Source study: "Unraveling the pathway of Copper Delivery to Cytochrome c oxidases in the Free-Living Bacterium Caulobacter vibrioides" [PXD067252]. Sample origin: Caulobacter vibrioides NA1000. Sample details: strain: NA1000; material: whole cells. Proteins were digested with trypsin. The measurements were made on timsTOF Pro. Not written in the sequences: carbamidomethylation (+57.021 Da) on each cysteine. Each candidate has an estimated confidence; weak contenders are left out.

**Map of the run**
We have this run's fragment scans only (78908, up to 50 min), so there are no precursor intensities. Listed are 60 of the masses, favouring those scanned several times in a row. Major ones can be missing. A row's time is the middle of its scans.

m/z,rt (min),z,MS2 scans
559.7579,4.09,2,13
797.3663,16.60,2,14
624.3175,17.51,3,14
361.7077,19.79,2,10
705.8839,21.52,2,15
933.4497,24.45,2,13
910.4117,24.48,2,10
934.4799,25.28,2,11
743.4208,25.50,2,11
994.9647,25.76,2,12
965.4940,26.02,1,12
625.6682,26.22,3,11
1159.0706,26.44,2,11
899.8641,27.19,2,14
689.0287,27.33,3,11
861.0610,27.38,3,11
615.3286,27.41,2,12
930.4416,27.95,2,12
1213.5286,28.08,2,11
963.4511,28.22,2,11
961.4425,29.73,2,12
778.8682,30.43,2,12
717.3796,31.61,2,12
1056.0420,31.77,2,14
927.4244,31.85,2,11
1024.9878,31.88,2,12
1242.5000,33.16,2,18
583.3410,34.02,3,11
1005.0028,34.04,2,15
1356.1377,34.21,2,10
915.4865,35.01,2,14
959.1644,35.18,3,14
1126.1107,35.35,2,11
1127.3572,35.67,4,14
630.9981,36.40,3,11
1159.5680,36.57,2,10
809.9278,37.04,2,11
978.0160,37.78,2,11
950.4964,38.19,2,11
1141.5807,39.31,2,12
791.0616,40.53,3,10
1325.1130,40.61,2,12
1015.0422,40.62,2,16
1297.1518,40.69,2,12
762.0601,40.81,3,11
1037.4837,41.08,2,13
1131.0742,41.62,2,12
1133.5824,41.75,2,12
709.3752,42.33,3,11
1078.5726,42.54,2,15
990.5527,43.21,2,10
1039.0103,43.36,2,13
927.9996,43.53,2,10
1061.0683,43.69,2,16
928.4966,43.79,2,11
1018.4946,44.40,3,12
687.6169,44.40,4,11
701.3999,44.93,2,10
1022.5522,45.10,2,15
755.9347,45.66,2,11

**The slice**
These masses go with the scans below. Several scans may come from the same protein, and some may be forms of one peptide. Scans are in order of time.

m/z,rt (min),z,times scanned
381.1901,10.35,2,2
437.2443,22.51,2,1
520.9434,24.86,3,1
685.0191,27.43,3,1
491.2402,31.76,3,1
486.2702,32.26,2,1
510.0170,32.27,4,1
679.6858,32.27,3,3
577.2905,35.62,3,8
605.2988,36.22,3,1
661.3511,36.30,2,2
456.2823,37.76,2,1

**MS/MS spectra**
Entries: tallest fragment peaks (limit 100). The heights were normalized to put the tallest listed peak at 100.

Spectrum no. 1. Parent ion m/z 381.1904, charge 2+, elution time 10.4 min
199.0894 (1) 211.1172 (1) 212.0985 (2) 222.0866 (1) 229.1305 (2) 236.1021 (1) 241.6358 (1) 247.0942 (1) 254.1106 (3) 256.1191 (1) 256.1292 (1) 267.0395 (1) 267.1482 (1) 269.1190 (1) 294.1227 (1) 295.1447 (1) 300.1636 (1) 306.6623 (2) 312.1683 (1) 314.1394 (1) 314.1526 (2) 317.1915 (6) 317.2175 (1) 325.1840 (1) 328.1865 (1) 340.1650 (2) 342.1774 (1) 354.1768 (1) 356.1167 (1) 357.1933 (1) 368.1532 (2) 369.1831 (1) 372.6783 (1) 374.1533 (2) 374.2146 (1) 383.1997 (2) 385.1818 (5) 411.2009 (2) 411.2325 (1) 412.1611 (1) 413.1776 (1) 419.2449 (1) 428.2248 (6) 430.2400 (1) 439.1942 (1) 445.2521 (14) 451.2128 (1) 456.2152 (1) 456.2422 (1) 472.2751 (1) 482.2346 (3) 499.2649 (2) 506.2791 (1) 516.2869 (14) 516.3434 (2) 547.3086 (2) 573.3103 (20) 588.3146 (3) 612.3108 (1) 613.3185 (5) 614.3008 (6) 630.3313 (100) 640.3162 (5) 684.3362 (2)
Peptide: MGGAQAAR
Est. probability: 0.99
Protein: LacI-family transcriptional regulator (CCNA_01556, A0A0H3C7Q7)
Ion assignments: 229.13 [y2-17], 300.16 [y3-17], 317.19 [y3], 342.18 [int AQAA], 372.68 [parent-17(2+)], 428.22 [y4-17], 445.25 [y4], 499.26 [y5-17], 516.29 [y5], 573.31 [y6], 630.33 [y7]

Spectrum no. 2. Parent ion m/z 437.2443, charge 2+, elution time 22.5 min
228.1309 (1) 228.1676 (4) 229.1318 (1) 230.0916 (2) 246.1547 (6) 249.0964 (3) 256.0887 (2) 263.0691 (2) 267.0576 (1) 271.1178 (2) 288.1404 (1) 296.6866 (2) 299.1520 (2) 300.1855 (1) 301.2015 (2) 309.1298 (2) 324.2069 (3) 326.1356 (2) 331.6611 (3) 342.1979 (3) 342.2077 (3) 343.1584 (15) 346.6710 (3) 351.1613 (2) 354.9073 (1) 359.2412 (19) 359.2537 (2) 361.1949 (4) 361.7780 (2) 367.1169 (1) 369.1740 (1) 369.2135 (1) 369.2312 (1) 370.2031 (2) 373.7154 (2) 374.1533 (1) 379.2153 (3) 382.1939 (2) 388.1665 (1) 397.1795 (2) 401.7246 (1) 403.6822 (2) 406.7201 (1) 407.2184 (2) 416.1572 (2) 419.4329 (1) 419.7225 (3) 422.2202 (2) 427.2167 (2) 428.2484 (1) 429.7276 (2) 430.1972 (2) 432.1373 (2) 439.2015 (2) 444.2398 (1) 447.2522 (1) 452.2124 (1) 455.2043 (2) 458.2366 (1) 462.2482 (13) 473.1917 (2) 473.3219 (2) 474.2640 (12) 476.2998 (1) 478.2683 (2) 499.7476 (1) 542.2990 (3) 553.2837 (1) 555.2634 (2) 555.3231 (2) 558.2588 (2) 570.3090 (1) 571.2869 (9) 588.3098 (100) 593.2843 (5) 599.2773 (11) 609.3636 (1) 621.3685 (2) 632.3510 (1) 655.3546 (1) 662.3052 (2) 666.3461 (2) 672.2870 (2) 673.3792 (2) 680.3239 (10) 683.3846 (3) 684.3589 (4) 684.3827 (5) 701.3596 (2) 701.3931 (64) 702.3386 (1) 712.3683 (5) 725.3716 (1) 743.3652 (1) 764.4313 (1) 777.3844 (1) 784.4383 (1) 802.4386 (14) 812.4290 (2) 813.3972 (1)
Peptide: ATINDIAR
Est. probability: 0.95
Protein: LacI-family transcriptional regulator (CCNA_01556, A0A0H3C7Q7)
Ion assignments: 229.13 [y2-17], 246.15 [y2], 342.20 [y6-18(2+)], 342.21 [y3-17], 343.16 [int IND], 359.24 [y3], 401.72 [y7(2+)], 474.26 [y4], 571.29 [y5-17], 588.31 [y5], 683.38 [y6-18], 684.36 [y6-17], 701.39 [y6], 784.44 [y7-18], 802.44 [y7]

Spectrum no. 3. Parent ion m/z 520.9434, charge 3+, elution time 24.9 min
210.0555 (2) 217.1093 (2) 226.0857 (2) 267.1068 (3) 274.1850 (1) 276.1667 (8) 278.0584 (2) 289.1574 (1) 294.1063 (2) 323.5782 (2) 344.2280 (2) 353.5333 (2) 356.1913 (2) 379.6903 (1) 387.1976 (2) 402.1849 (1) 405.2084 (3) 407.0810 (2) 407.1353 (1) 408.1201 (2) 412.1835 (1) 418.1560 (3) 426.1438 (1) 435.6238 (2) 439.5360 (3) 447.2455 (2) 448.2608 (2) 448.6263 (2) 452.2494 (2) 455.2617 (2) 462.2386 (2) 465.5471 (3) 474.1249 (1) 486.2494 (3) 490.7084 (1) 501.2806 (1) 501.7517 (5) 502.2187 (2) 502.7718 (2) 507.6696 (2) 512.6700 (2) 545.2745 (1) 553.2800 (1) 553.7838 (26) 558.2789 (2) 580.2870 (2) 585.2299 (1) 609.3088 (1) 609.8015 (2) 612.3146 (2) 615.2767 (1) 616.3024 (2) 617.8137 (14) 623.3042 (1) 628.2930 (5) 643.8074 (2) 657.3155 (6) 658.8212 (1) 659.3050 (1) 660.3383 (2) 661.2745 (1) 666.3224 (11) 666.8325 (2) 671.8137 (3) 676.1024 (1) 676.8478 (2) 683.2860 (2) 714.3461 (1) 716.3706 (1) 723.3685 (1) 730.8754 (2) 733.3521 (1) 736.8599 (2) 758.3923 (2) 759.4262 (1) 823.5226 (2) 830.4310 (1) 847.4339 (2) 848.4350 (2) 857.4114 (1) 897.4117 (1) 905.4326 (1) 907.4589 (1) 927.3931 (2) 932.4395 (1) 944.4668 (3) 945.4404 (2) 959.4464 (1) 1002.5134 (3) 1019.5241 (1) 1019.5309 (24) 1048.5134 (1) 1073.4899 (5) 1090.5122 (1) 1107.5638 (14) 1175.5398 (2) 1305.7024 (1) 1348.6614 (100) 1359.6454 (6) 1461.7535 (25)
Peptide: VINQSPFVRDETR
Est. probability: 0.99
Protein: LacI-family transcriptional regulator (CCNA_01556, A0A0H3C7Q7)
Ion assignments: 276.17 [y2], 356.19 [int INQ], 379.69 [y6-17(2+)], 387.20 [y3-18], 405.21 [y3], 455.26 [b4], 501.75 [y8-17(2+)], 545.27 [y9-17(2+)], 553.78 [y9(2+)], 617.81 [y10(2+)], 659.31 [y5-17], 666.32 [y11-17(2+)], 1019.52 [y8], 1348.66 [y11], 1461.75 [y12]

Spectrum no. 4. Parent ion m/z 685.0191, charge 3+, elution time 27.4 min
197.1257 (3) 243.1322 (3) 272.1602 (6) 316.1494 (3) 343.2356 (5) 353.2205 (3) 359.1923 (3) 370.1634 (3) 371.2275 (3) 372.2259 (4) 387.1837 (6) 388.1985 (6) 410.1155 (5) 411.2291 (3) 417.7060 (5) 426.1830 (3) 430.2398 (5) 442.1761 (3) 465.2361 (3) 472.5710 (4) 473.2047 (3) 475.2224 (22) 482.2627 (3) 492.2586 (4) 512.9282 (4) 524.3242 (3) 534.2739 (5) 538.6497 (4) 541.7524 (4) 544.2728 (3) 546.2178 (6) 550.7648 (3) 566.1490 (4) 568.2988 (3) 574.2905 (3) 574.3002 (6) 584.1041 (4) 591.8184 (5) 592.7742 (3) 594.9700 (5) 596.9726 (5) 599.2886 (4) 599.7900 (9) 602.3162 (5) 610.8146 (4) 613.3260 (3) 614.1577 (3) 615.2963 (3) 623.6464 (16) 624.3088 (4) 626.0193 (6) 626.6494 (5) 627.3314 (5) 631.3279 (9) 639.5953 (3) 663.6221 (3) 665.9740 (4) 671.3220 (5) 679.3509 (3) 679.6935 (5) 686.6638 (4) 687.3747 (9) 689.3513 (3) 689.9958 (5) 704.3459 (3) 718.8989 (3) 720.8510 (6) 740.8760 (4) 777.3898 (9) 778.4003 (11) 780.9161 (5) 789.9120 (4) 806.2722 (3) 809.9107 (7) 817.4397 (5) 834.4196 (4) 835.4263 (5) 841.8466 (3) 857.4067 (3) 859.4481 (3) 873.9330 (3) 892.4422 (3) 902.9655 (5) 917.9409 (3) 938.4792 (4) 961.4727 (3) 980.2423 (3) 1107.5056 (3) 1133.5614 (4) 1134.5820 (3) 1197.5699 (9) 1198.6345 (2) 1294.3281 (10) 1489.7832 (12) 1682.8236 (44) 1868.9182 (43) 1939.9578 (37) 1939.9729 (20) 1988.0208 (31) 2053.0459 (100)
Peptide: IASVELDKPEHM[Oxidation]IVGQDR
Est. probability: 0.99
Protein: LacI-family transcriptional regulator (CCNA_01556, A0A0H3C7Q7)
Ion assignments: 272.16 [b3], 316.15 [int SVE], 343.24 [a4], 353.22 [b4-18], 371.23 [b4], 417.71 [y7(2+)], 475.22 [y4], 482.26 [b5-18], 492.26 [int KPEH], 541.75 [y9-18(2+)], 550.76 [y9(2+)], 574.29 [y5], 599.29 [y10(2+)], 623.65 [y16(3+)], 679.35 [parent-17(3+)], 687.37 [y6], 720.85 [y12(2+)], 777.39 [y13(2+)], 780.92 [b14-18(2+)], 789.91 [b14(2+)], 809.91 [b15-17(2+)], 834.42 [y7], 873.93 [b16-17(2+)], 961.47 [y17-18(2+)], 1197.57 [y10], 1489.78 [y13-64], 1682.82 [y14], 1868.92 [y16], 1939.96 [y17], 2053.05 [parent]

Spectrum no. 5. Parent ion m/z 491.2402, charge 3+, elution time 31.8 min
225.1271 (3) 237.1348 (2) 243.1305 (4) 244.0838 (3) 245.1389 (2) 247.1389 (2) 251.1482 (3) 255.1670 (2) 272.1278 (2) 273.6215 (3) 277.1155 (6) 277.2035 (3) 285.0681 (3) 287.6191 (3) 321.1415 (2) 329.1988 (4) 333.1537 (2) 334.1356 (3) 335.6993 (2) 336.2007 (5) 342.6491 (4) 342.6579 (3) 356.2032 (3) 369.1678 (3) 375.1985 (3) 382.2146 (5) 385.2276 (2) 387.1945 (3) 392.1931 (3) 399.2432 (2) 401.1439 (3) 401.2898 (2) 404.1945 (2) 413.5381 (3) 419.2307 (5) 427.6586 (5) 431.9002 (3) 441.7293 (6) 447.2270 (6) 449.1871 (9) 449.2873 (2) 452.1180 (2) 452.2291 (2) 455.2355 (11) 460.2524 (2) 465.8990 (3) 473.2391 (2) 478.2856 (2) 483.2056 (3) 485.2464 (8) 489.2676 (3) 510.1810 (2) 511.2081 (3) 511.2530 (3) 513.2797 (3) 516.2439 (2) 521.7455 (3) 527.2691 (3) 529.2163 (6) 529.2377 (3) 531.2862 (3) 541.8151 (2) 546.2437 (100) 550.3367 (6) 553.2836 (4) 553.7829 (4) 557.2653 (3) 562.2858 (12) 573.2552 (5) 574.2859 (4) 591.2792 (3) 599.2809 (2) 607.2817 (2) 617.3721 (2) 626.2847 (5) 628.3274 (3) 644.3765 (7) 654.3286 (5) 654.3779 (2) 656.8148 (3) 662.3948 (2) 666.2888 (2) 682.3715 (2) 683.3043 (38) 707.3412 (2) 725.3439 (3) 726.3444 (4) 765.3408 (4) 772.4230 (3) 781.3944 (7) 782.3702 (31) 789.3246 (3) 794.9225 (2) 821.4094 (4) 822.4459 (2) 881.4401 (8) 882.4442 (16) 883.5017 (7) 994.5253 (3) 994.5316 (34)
Peptide: GSGFELVVHPCNR
Est. probability: 0.99
Protein: LacI-family transcriptional regulator (CCNA_01556, A0A0H3C7Q7)
Ion assignments: 237.13 [int VH], 273.62 [y4(2+)], 277.12 [int FE], 336.20 [int VVH], 449.19 [y3], 449.29 [int LVVH], 485.25 [parent-18(3+)], 489.27 [int FELV], 529.22 [y4-17], 546.24 [y4], 553.28 [y9-18(2+)], 553.78 [y9-17(2+)], 562.29 [y9(2+)], 591.28 [b6], 666.29 [y5-17], 683.30 [y5], 765.34 [y6-17], 782.37 [y6], 881.44 [y7], 994.53 [y8]

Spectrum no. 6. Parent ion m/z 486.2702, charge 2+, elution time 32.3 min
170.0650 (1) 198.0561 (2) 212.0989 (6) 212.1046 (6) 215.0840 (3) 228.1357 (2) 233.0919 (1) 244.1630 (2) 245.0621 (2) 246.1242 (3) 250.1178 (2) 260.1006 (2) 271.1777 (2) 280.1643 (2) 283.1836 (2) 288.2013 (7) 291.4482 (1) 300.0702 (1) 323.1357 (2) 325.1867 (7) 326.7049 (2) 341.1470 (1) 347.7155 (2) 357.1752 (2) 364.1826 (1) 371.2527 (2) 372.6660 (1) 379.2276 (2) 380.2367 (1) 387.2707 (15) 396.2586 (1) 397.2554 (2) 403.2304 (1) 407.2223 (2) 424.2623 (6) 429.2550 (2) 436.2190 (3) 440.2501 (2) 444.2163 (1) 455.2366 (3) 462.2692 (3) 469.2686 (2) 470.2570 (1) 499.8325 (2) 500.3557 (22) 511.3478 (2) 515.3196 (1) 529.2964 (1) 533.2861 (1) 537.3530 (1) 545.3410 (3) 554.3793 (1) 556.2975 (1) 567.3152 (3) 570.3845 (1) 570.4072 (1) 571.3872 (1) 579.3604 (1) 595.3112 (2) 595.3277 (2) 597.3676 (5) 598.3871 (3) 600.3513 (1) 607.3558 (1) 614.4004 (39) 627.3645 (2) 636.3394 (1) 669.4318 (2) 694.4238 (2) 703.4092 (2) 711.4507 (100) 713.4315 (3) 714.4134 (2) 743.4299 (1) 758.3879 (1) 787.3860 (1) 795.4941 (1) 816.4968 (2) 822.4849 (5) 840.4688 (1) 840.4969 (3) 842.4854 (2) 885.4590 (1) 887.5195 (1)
Peptide: MEPNLVIR
Est. probability: 0.99
Protein: LacI-family transcriptional regulator (CCNA_01556, A0A0H3C7Q7)
Ion assignments: 212.10 [int PN], 228.14 [int NL], 233.09 [a2], 271.18 [y2-17], 288.20 [y2], 323.14 [int EPN-18], 325.19 [int PNL], 341.15 [int EPN], 347.72 [y6-17(2+)], 387.27 [y3], 500.36 [y4], 597.37 [y5-17], 614.40 [y5], 694.42 [y6-17], 711.45 [y6], 822.48 [y7-18], 840.50 [y7]

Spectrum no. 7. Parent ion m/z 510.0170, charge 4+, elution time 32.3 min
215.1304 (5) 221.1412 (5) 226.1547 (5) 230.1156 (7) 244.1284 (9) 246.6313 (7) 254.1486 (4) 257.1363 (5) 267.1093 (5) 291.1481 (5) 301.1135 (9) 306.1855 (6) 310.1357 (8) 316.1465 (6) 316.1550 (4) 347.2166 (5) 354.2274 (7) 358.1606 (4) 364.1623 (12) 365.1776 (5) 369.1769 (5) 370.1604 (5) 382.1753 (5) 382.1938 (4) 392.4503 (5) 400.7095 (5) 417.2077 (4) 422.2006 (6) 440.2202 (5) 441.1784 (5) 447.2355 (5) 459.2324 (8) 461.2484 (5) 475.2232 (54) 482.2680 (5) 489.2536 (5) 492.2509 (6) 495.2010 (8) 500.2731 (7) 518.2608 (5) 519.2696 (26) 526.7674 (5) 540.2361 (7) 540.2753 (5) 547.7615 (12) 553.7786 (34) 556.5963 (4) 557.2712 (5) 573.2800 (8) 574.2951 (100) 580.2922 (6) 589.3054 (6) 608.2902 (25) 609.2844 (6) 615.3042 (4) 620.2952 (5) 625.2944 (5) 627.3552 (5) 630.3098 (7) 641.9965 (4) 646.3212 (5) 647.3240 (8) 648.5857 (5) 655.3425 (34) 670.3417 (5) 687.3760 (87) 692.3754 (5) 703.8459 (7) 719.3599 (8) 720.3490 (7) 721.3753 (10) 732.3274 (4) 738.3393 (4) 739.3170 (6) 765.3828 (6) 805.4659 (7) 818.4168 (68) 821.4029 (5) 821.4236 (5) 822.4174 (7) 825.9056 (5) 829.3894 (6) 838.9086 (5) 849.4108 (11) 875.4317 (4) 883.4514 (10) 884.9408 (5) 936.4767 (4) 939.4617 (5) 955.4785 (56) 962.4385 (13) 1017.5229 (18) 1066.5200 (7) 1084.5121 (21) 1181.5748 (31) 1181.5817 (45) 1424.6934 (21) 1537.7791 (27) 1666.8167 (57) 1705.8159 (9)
Relative to scan 4, the neutral mass is about 16.00 Da lighter. The peaks in common include scan 4's y4, y5 and y6. Shifted by that mass: scan 4's y7 to 818.42, y10 to 1181.57, y14 to 1666.82.
Peptide: IASVELDKPEHMIVGQDR
Est. probability: 0.99
Protein: LacI-family transcriptional regulator (CCNA_01556, A0A0H3C7Q7)
Ion assignments: 226.15 [int KP], 244.13 [int DK], 254.15 [b3-18], 267.11 [int EH], 301.11 [int GQD], 358.16 [int ELD], 364.16 [int PEH], 382.19 [int HMI], 400.71 [y7-18(2+)], 475.22 [y4], 482.27 [b5-18], 495.20 [int PEHM], 500.27 [b5], 557.27 [y5-17], 574.30 [y5], 589.31 [y15(3+)], 608.29 [int PEHMI], 642.00 [y17(3+)], 646.32 [y11-18(2+)], 655.34 [y11(2+)], 670.34 [y6-17], 687.38 [y6], 703.85 [y12-18(2+)], 818.42 [y7], 883.45 [y15(2+)], 955.48 [y8], 1066.52 [y9-18], 1084.51 [y9], 1181.57 [y10], 1424.69 [y12], 1537.78 [y13], 1666.82 [y14]

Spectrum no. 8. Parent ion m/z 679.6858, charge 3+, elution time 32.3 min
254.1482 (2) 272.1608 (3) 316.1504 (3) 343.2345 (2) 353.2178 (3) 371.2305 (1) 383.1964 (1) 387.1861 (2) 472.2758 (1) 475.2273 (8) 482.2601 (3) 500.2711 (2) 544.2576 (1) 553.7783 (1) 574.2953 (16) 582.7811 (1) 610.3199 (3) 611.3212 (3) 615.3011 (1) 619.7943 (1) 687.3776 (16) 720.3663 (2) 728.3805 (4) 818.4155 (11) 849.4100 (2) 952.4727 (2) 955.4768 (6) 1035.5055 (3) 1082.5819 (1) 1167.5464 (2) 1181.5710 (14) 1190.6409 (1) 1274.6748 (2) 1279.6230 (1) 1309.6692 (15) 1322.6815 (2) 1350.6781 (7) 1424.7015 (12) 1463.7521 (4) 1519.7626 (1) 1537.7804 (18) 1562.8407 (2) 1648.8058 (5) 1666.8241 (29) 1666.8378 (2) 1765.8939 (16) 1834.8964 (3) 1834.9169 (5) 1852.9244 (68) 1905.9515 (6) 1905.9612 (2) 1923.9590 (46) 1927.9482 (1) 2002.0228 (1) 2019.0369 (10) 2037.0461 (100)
The same neutral mass as scan 7, in a different charge state and at about the same time. Recurring here: that scan's y5, y6, y7, y8, y10, y12, y13 and y14.
Peptide: IASVELDKPEHMIVGQDR
Est. probability: 0.99
Protein: LacI-family transcriptional regulator (CCNA_01556, A0A0H3C7Q7)
Ion assignments: 254.15 [b3-18], 272.16 [b3], 316.15 [int SVE], 343.23 [a4], 353.22 [b4-18], 371.23 [b4], 387.19 [int ASVE], 472.28 [a5], 475.23 [y4], 482.26 [b5-18], 500.27 [b5], 574.30 [y5], 582.78 [y10-17(2+)], 610.32 [b11(2+)], 687.38 [y6], 728.38 [b7], 818.42 [y7], 955.48 [y8], 1082.58 [b10], 1181.57 [y10], 1309.67 [y11], 1322.68 [a12], 1350.68 [b12], 1424.70 [y12], 1463.75 [b13], 1519.76 [y13-18], 1537.78 [y13], 1562.84 [b14], 1648.81 [y14-18], 1666.82 [y14], 1765.89 [y15], 1834.92 [y16-18], 1852.92 [y16], 1905.95 [y17-18], 1923.96 [y17], 2037.05 [parent]

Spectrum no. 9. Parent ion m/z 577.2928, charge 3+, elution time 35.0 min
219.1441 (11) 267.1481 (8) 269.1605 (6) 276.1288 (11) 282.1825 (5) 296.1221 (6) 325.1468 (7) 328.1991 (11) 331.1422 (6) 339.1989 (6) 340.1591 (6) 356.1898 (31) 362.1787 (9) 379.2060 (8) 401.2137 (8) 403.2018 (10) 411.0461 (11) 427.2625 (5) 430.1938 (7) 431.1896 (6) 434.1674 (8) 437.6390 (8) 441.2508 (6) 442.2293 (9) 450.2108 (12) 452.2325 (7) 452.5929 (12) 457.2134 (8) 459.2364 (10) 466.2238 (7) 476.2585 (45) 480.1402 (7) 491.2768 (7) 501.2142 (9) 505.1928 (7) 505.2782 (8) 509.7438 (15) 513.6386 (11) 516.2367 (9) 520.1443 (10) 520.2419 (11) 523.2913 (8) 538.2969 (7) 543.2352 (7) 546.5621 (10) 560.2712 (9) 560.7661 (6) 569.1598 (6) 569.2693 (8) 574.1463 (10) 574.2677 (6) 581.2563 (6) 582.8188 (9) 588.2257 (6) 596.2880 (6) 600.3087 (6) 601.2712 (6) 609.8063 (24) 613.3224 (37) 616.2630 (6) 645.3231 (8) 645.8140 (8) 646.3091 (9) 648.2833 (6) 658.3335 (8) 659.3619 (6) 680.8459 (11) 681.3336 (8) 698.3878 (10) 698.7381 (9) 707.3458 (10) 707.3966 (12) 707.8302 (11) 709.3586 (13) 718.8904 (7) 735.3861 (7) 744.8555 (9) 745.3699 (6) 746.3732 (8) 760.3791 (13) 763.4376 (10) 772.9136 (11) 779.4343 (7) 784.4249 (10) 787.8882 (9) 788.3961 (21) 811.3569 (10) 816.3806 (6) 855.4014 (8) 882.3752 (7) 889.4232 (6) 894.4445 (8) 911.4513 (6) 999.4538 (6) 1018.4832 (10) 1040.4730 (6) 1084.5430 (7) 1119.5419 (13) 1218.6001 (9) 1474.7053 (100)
Peptide: GVVGGAAVTEEFHPGFR
Est. probability: 0.99
Protein: Pyridine nucleotide-disulfide oxidoreductase domain-containing protein 2 (CCNA_03221, A0A0H3CEC1)
Ion assignments: 362.18 [y3-17], 379.21 [y3], 441.25 [b6], 459.24 [y4-17], 476.26 [y4], 509.74 [y8(2+)], 560.27 [y9(2+)], 596.29 [y5-17], 609.81 [y10(2+)], 613.32 [y5], 645.32 [y11(2+)], 680.85 [y12(2+)], 709.36 [y13(2+)], 760.38 [y6], 889.42 [y7], 1018.48 [y8], 1119.54 [y9], 1218.60 [y10], 1474.71 [y14]

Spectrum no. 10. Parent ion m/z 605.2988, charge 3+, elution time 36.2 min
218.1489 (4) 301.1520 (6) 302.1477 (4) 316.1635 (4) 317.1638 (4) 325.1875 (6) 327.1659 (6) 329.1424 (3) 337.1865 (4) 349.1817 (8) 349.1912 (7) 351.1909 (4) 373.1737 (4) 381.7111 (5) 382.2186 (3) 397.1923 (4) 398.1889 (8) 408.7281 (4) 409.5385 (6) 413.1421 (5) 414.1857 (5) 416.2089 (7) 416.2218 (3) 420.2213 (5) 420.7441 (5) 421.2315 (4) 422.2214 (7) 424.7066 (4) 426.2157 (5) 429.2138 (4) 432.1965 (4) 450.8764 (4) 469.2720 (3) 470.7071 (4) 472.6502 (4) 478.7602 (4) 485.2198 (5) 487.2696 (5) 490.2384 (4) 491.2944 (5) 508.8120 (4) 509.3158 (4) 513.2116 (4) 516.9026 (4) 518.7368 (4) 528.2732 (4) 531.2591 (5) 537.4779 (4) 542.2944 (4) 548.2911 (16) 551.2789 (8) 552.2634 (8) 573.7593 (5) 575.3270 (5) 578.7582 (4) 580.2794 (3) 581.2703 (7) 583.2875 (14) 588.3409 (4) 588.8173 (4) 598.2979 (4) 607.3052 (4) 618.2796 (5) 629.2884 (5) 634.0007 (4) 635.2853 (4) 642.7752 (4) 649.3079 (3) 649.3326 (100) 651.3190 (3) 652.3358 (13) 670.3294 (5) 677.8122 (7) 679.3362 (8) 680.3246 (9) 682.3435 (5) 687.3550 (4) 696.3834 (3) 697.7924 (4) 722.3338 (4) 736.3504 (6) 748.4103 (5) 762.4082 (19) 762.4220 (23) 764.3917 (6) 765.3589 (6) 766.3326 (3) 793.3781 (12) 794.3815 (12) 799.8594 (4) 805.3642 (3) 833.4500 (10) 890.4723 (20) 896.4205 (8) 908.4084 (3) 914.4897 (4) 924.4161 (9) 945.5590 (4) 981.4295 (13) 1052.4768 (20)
Peptide: GAWGHAVGGMGAITQAMAK
Est. probability: 0.99
Protein: Pyridine nucleotide-disulfide oxidoreductase domain-containing protein 2 (CCNA_03221, A0A0H3CEC1)
Ion assignments: 218.15 [y2], 301.15 [int TQA], 316.16 [y6-18(2+)], 349.19 [y3], 381.71 [y7(2+)], 397.19 [b9(2+)], 420.22 [y4], 531.26 [y5-17], 548.29 [y5], 583.29 [b13(2+)], 649.33 [y6], 679.34 [b7], 736.35 [b8], 762.42 [y7], 793.38 [b9], 833.45 [y8], 890.47 [y9], 896.42 [a10], 924.42 [b10], 981.43 [b11], 1052.48 [b12]

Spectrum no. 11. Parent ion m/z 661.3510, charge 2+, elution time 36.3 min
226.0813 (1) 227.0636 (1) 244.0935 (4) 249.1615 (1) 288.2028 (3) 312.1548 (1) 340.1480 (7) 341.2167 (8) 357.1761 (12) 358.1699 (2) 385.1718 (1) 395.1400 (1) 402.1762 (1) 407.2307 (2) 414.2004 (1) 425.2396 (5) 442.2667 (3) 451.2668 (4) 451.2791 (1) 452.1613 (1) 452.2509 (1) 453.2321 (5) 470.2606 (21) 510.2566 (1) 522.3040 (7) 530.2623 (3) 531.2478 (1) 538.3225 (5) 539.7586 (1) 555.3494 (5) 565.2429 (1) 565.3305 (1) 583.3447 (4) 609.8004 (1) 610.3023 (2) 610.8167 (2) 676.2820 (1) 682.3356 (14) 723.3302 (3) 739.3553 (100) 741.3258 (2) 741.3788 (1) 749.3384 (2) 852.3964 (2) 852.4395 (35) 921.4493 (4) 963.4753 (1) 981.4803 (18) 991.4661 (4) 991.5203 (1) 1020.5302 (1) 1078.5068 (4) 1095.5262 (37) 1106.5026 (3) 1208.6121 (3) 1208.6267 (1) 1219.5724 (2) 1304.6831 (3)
Peptide: LLNEIGCAYIR
Est. probability: 0.99
Protein: LacI-family transcriptional regulator (CCNA_01556, A0A0H3C7Q7)
Ion assignments: 226.08 [int NE-18], 244.09 [int NE], 288.20 [y2], 341.22 [b3], 357.18 [int LNE], 395.14 [int CAY], 414.20 [int NEIG], 442.27 [a4], 451.27 [y3], 452.16 [int GCAY], 452.25 [b4-18], 453.23 [b4-17], 470.26 [b4], 522.30 [y4], 539.76 [y9-17(2+)], 555.35 [a5], 565.33 [b5-18], 583.34 [b5], 682.34 [y5], 739.36 [y6], 852.44 [y7], 963.48 [y8-18], 981.48 [y8], 1078.51 [y9-17], 1095.53 [y9], 1208.61 [y10]

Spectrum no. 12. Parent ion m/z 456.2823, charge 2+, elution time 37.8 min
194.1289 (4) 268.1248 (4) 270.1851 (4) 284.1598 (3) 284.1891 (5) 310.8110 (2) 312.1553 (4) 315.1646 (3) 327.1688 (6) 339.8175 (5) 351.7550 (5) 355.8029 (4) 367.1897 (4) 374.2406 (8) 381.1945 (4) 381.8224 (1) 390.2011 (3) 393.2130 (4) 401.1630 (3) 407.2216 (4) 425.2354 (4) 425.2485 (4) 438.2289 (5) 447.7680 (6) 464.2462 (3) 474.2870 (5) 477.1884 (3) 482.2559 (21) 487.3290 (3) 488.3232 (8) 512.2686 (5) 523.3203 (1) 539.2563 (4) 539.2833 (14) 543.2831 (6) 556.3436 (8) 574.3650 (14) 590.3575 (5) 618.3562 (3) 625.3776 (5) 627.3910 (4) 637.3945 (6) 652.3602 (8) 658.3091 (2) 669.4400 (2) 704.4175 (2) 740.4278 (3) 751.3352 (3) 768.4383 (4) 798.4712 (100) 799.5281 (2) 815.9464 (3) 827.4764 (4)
Peptide: no reliable match

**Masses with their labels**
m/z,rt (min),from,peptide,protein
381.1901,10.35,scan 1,MGGAQAAR,LacI-family transcriptional regulator (A0A0H3C7Q7)
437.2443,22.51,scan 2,ATINDIAR,LacI-family transcriptional regulator (A0A0H3C7Q7)
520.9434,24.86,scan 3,VINQSPFVRDETR,LacI-family transcriptional regulator (A0A0H3C7Q7)
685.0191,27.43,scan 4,IASVELDKPEHM[Oxidation]IVGQDR,LacI-family transcriptional regulator (A0A0H3C7Q7)
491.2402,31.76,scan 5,GSGFELVVHPCNR,LacI-family transcriptional regulator (A0A0H3C7Q7)
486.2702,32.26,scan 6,MEPNLVIR,LacI-family transcriptional regulator (A0A0H3C7Q7)
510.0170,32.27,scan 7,IASVELDKPEHMIVGQDR,LacI-family transcriptional regulator (A0A0H3C7Q7)
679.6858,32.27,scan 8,IASVELDKPEHMIVGQDR,LacI-family transcriptional regulator (A0A0H3C7Q7)
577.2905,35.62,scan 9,GVVGGAAVTEEFHPGFR,Pyridine nucleotide-disulfide oxidoreductase domain-containing protein 2 (A0A0H3CEC1)
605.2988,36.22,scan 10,GAWGHAVGGMGAITQAMAK,Pyridine nucleotide-disulfide oxidoreductase domain-containing protein 2 (A0A0H3CEC1)
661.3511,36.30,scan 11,LLNEIGCAYIR,LacI-family transcriptional regulator (A0A0H3C7Q7)
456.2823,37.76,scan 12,unlabelled,-

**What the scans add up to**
- Scans 1, 2, 3, 4, 5, 6, 7, 8 and 11: 7 peptides of LacI-family transcriptional regulator (CCNA_01556, A0A0H3C7Q7). These scans cover residues 25-32, 44-56, 110-122, 158-194 and 342-349 of its 357 residues.
- Scans 9 and 10: 2 peptides of Pyridine nucleotide-disulfide oxidoreductase domain-containing protein 2 (CCNA_03221, A0A0H3CEC1). These scans cover residues 39-55 and 236-254 of its 543 residues.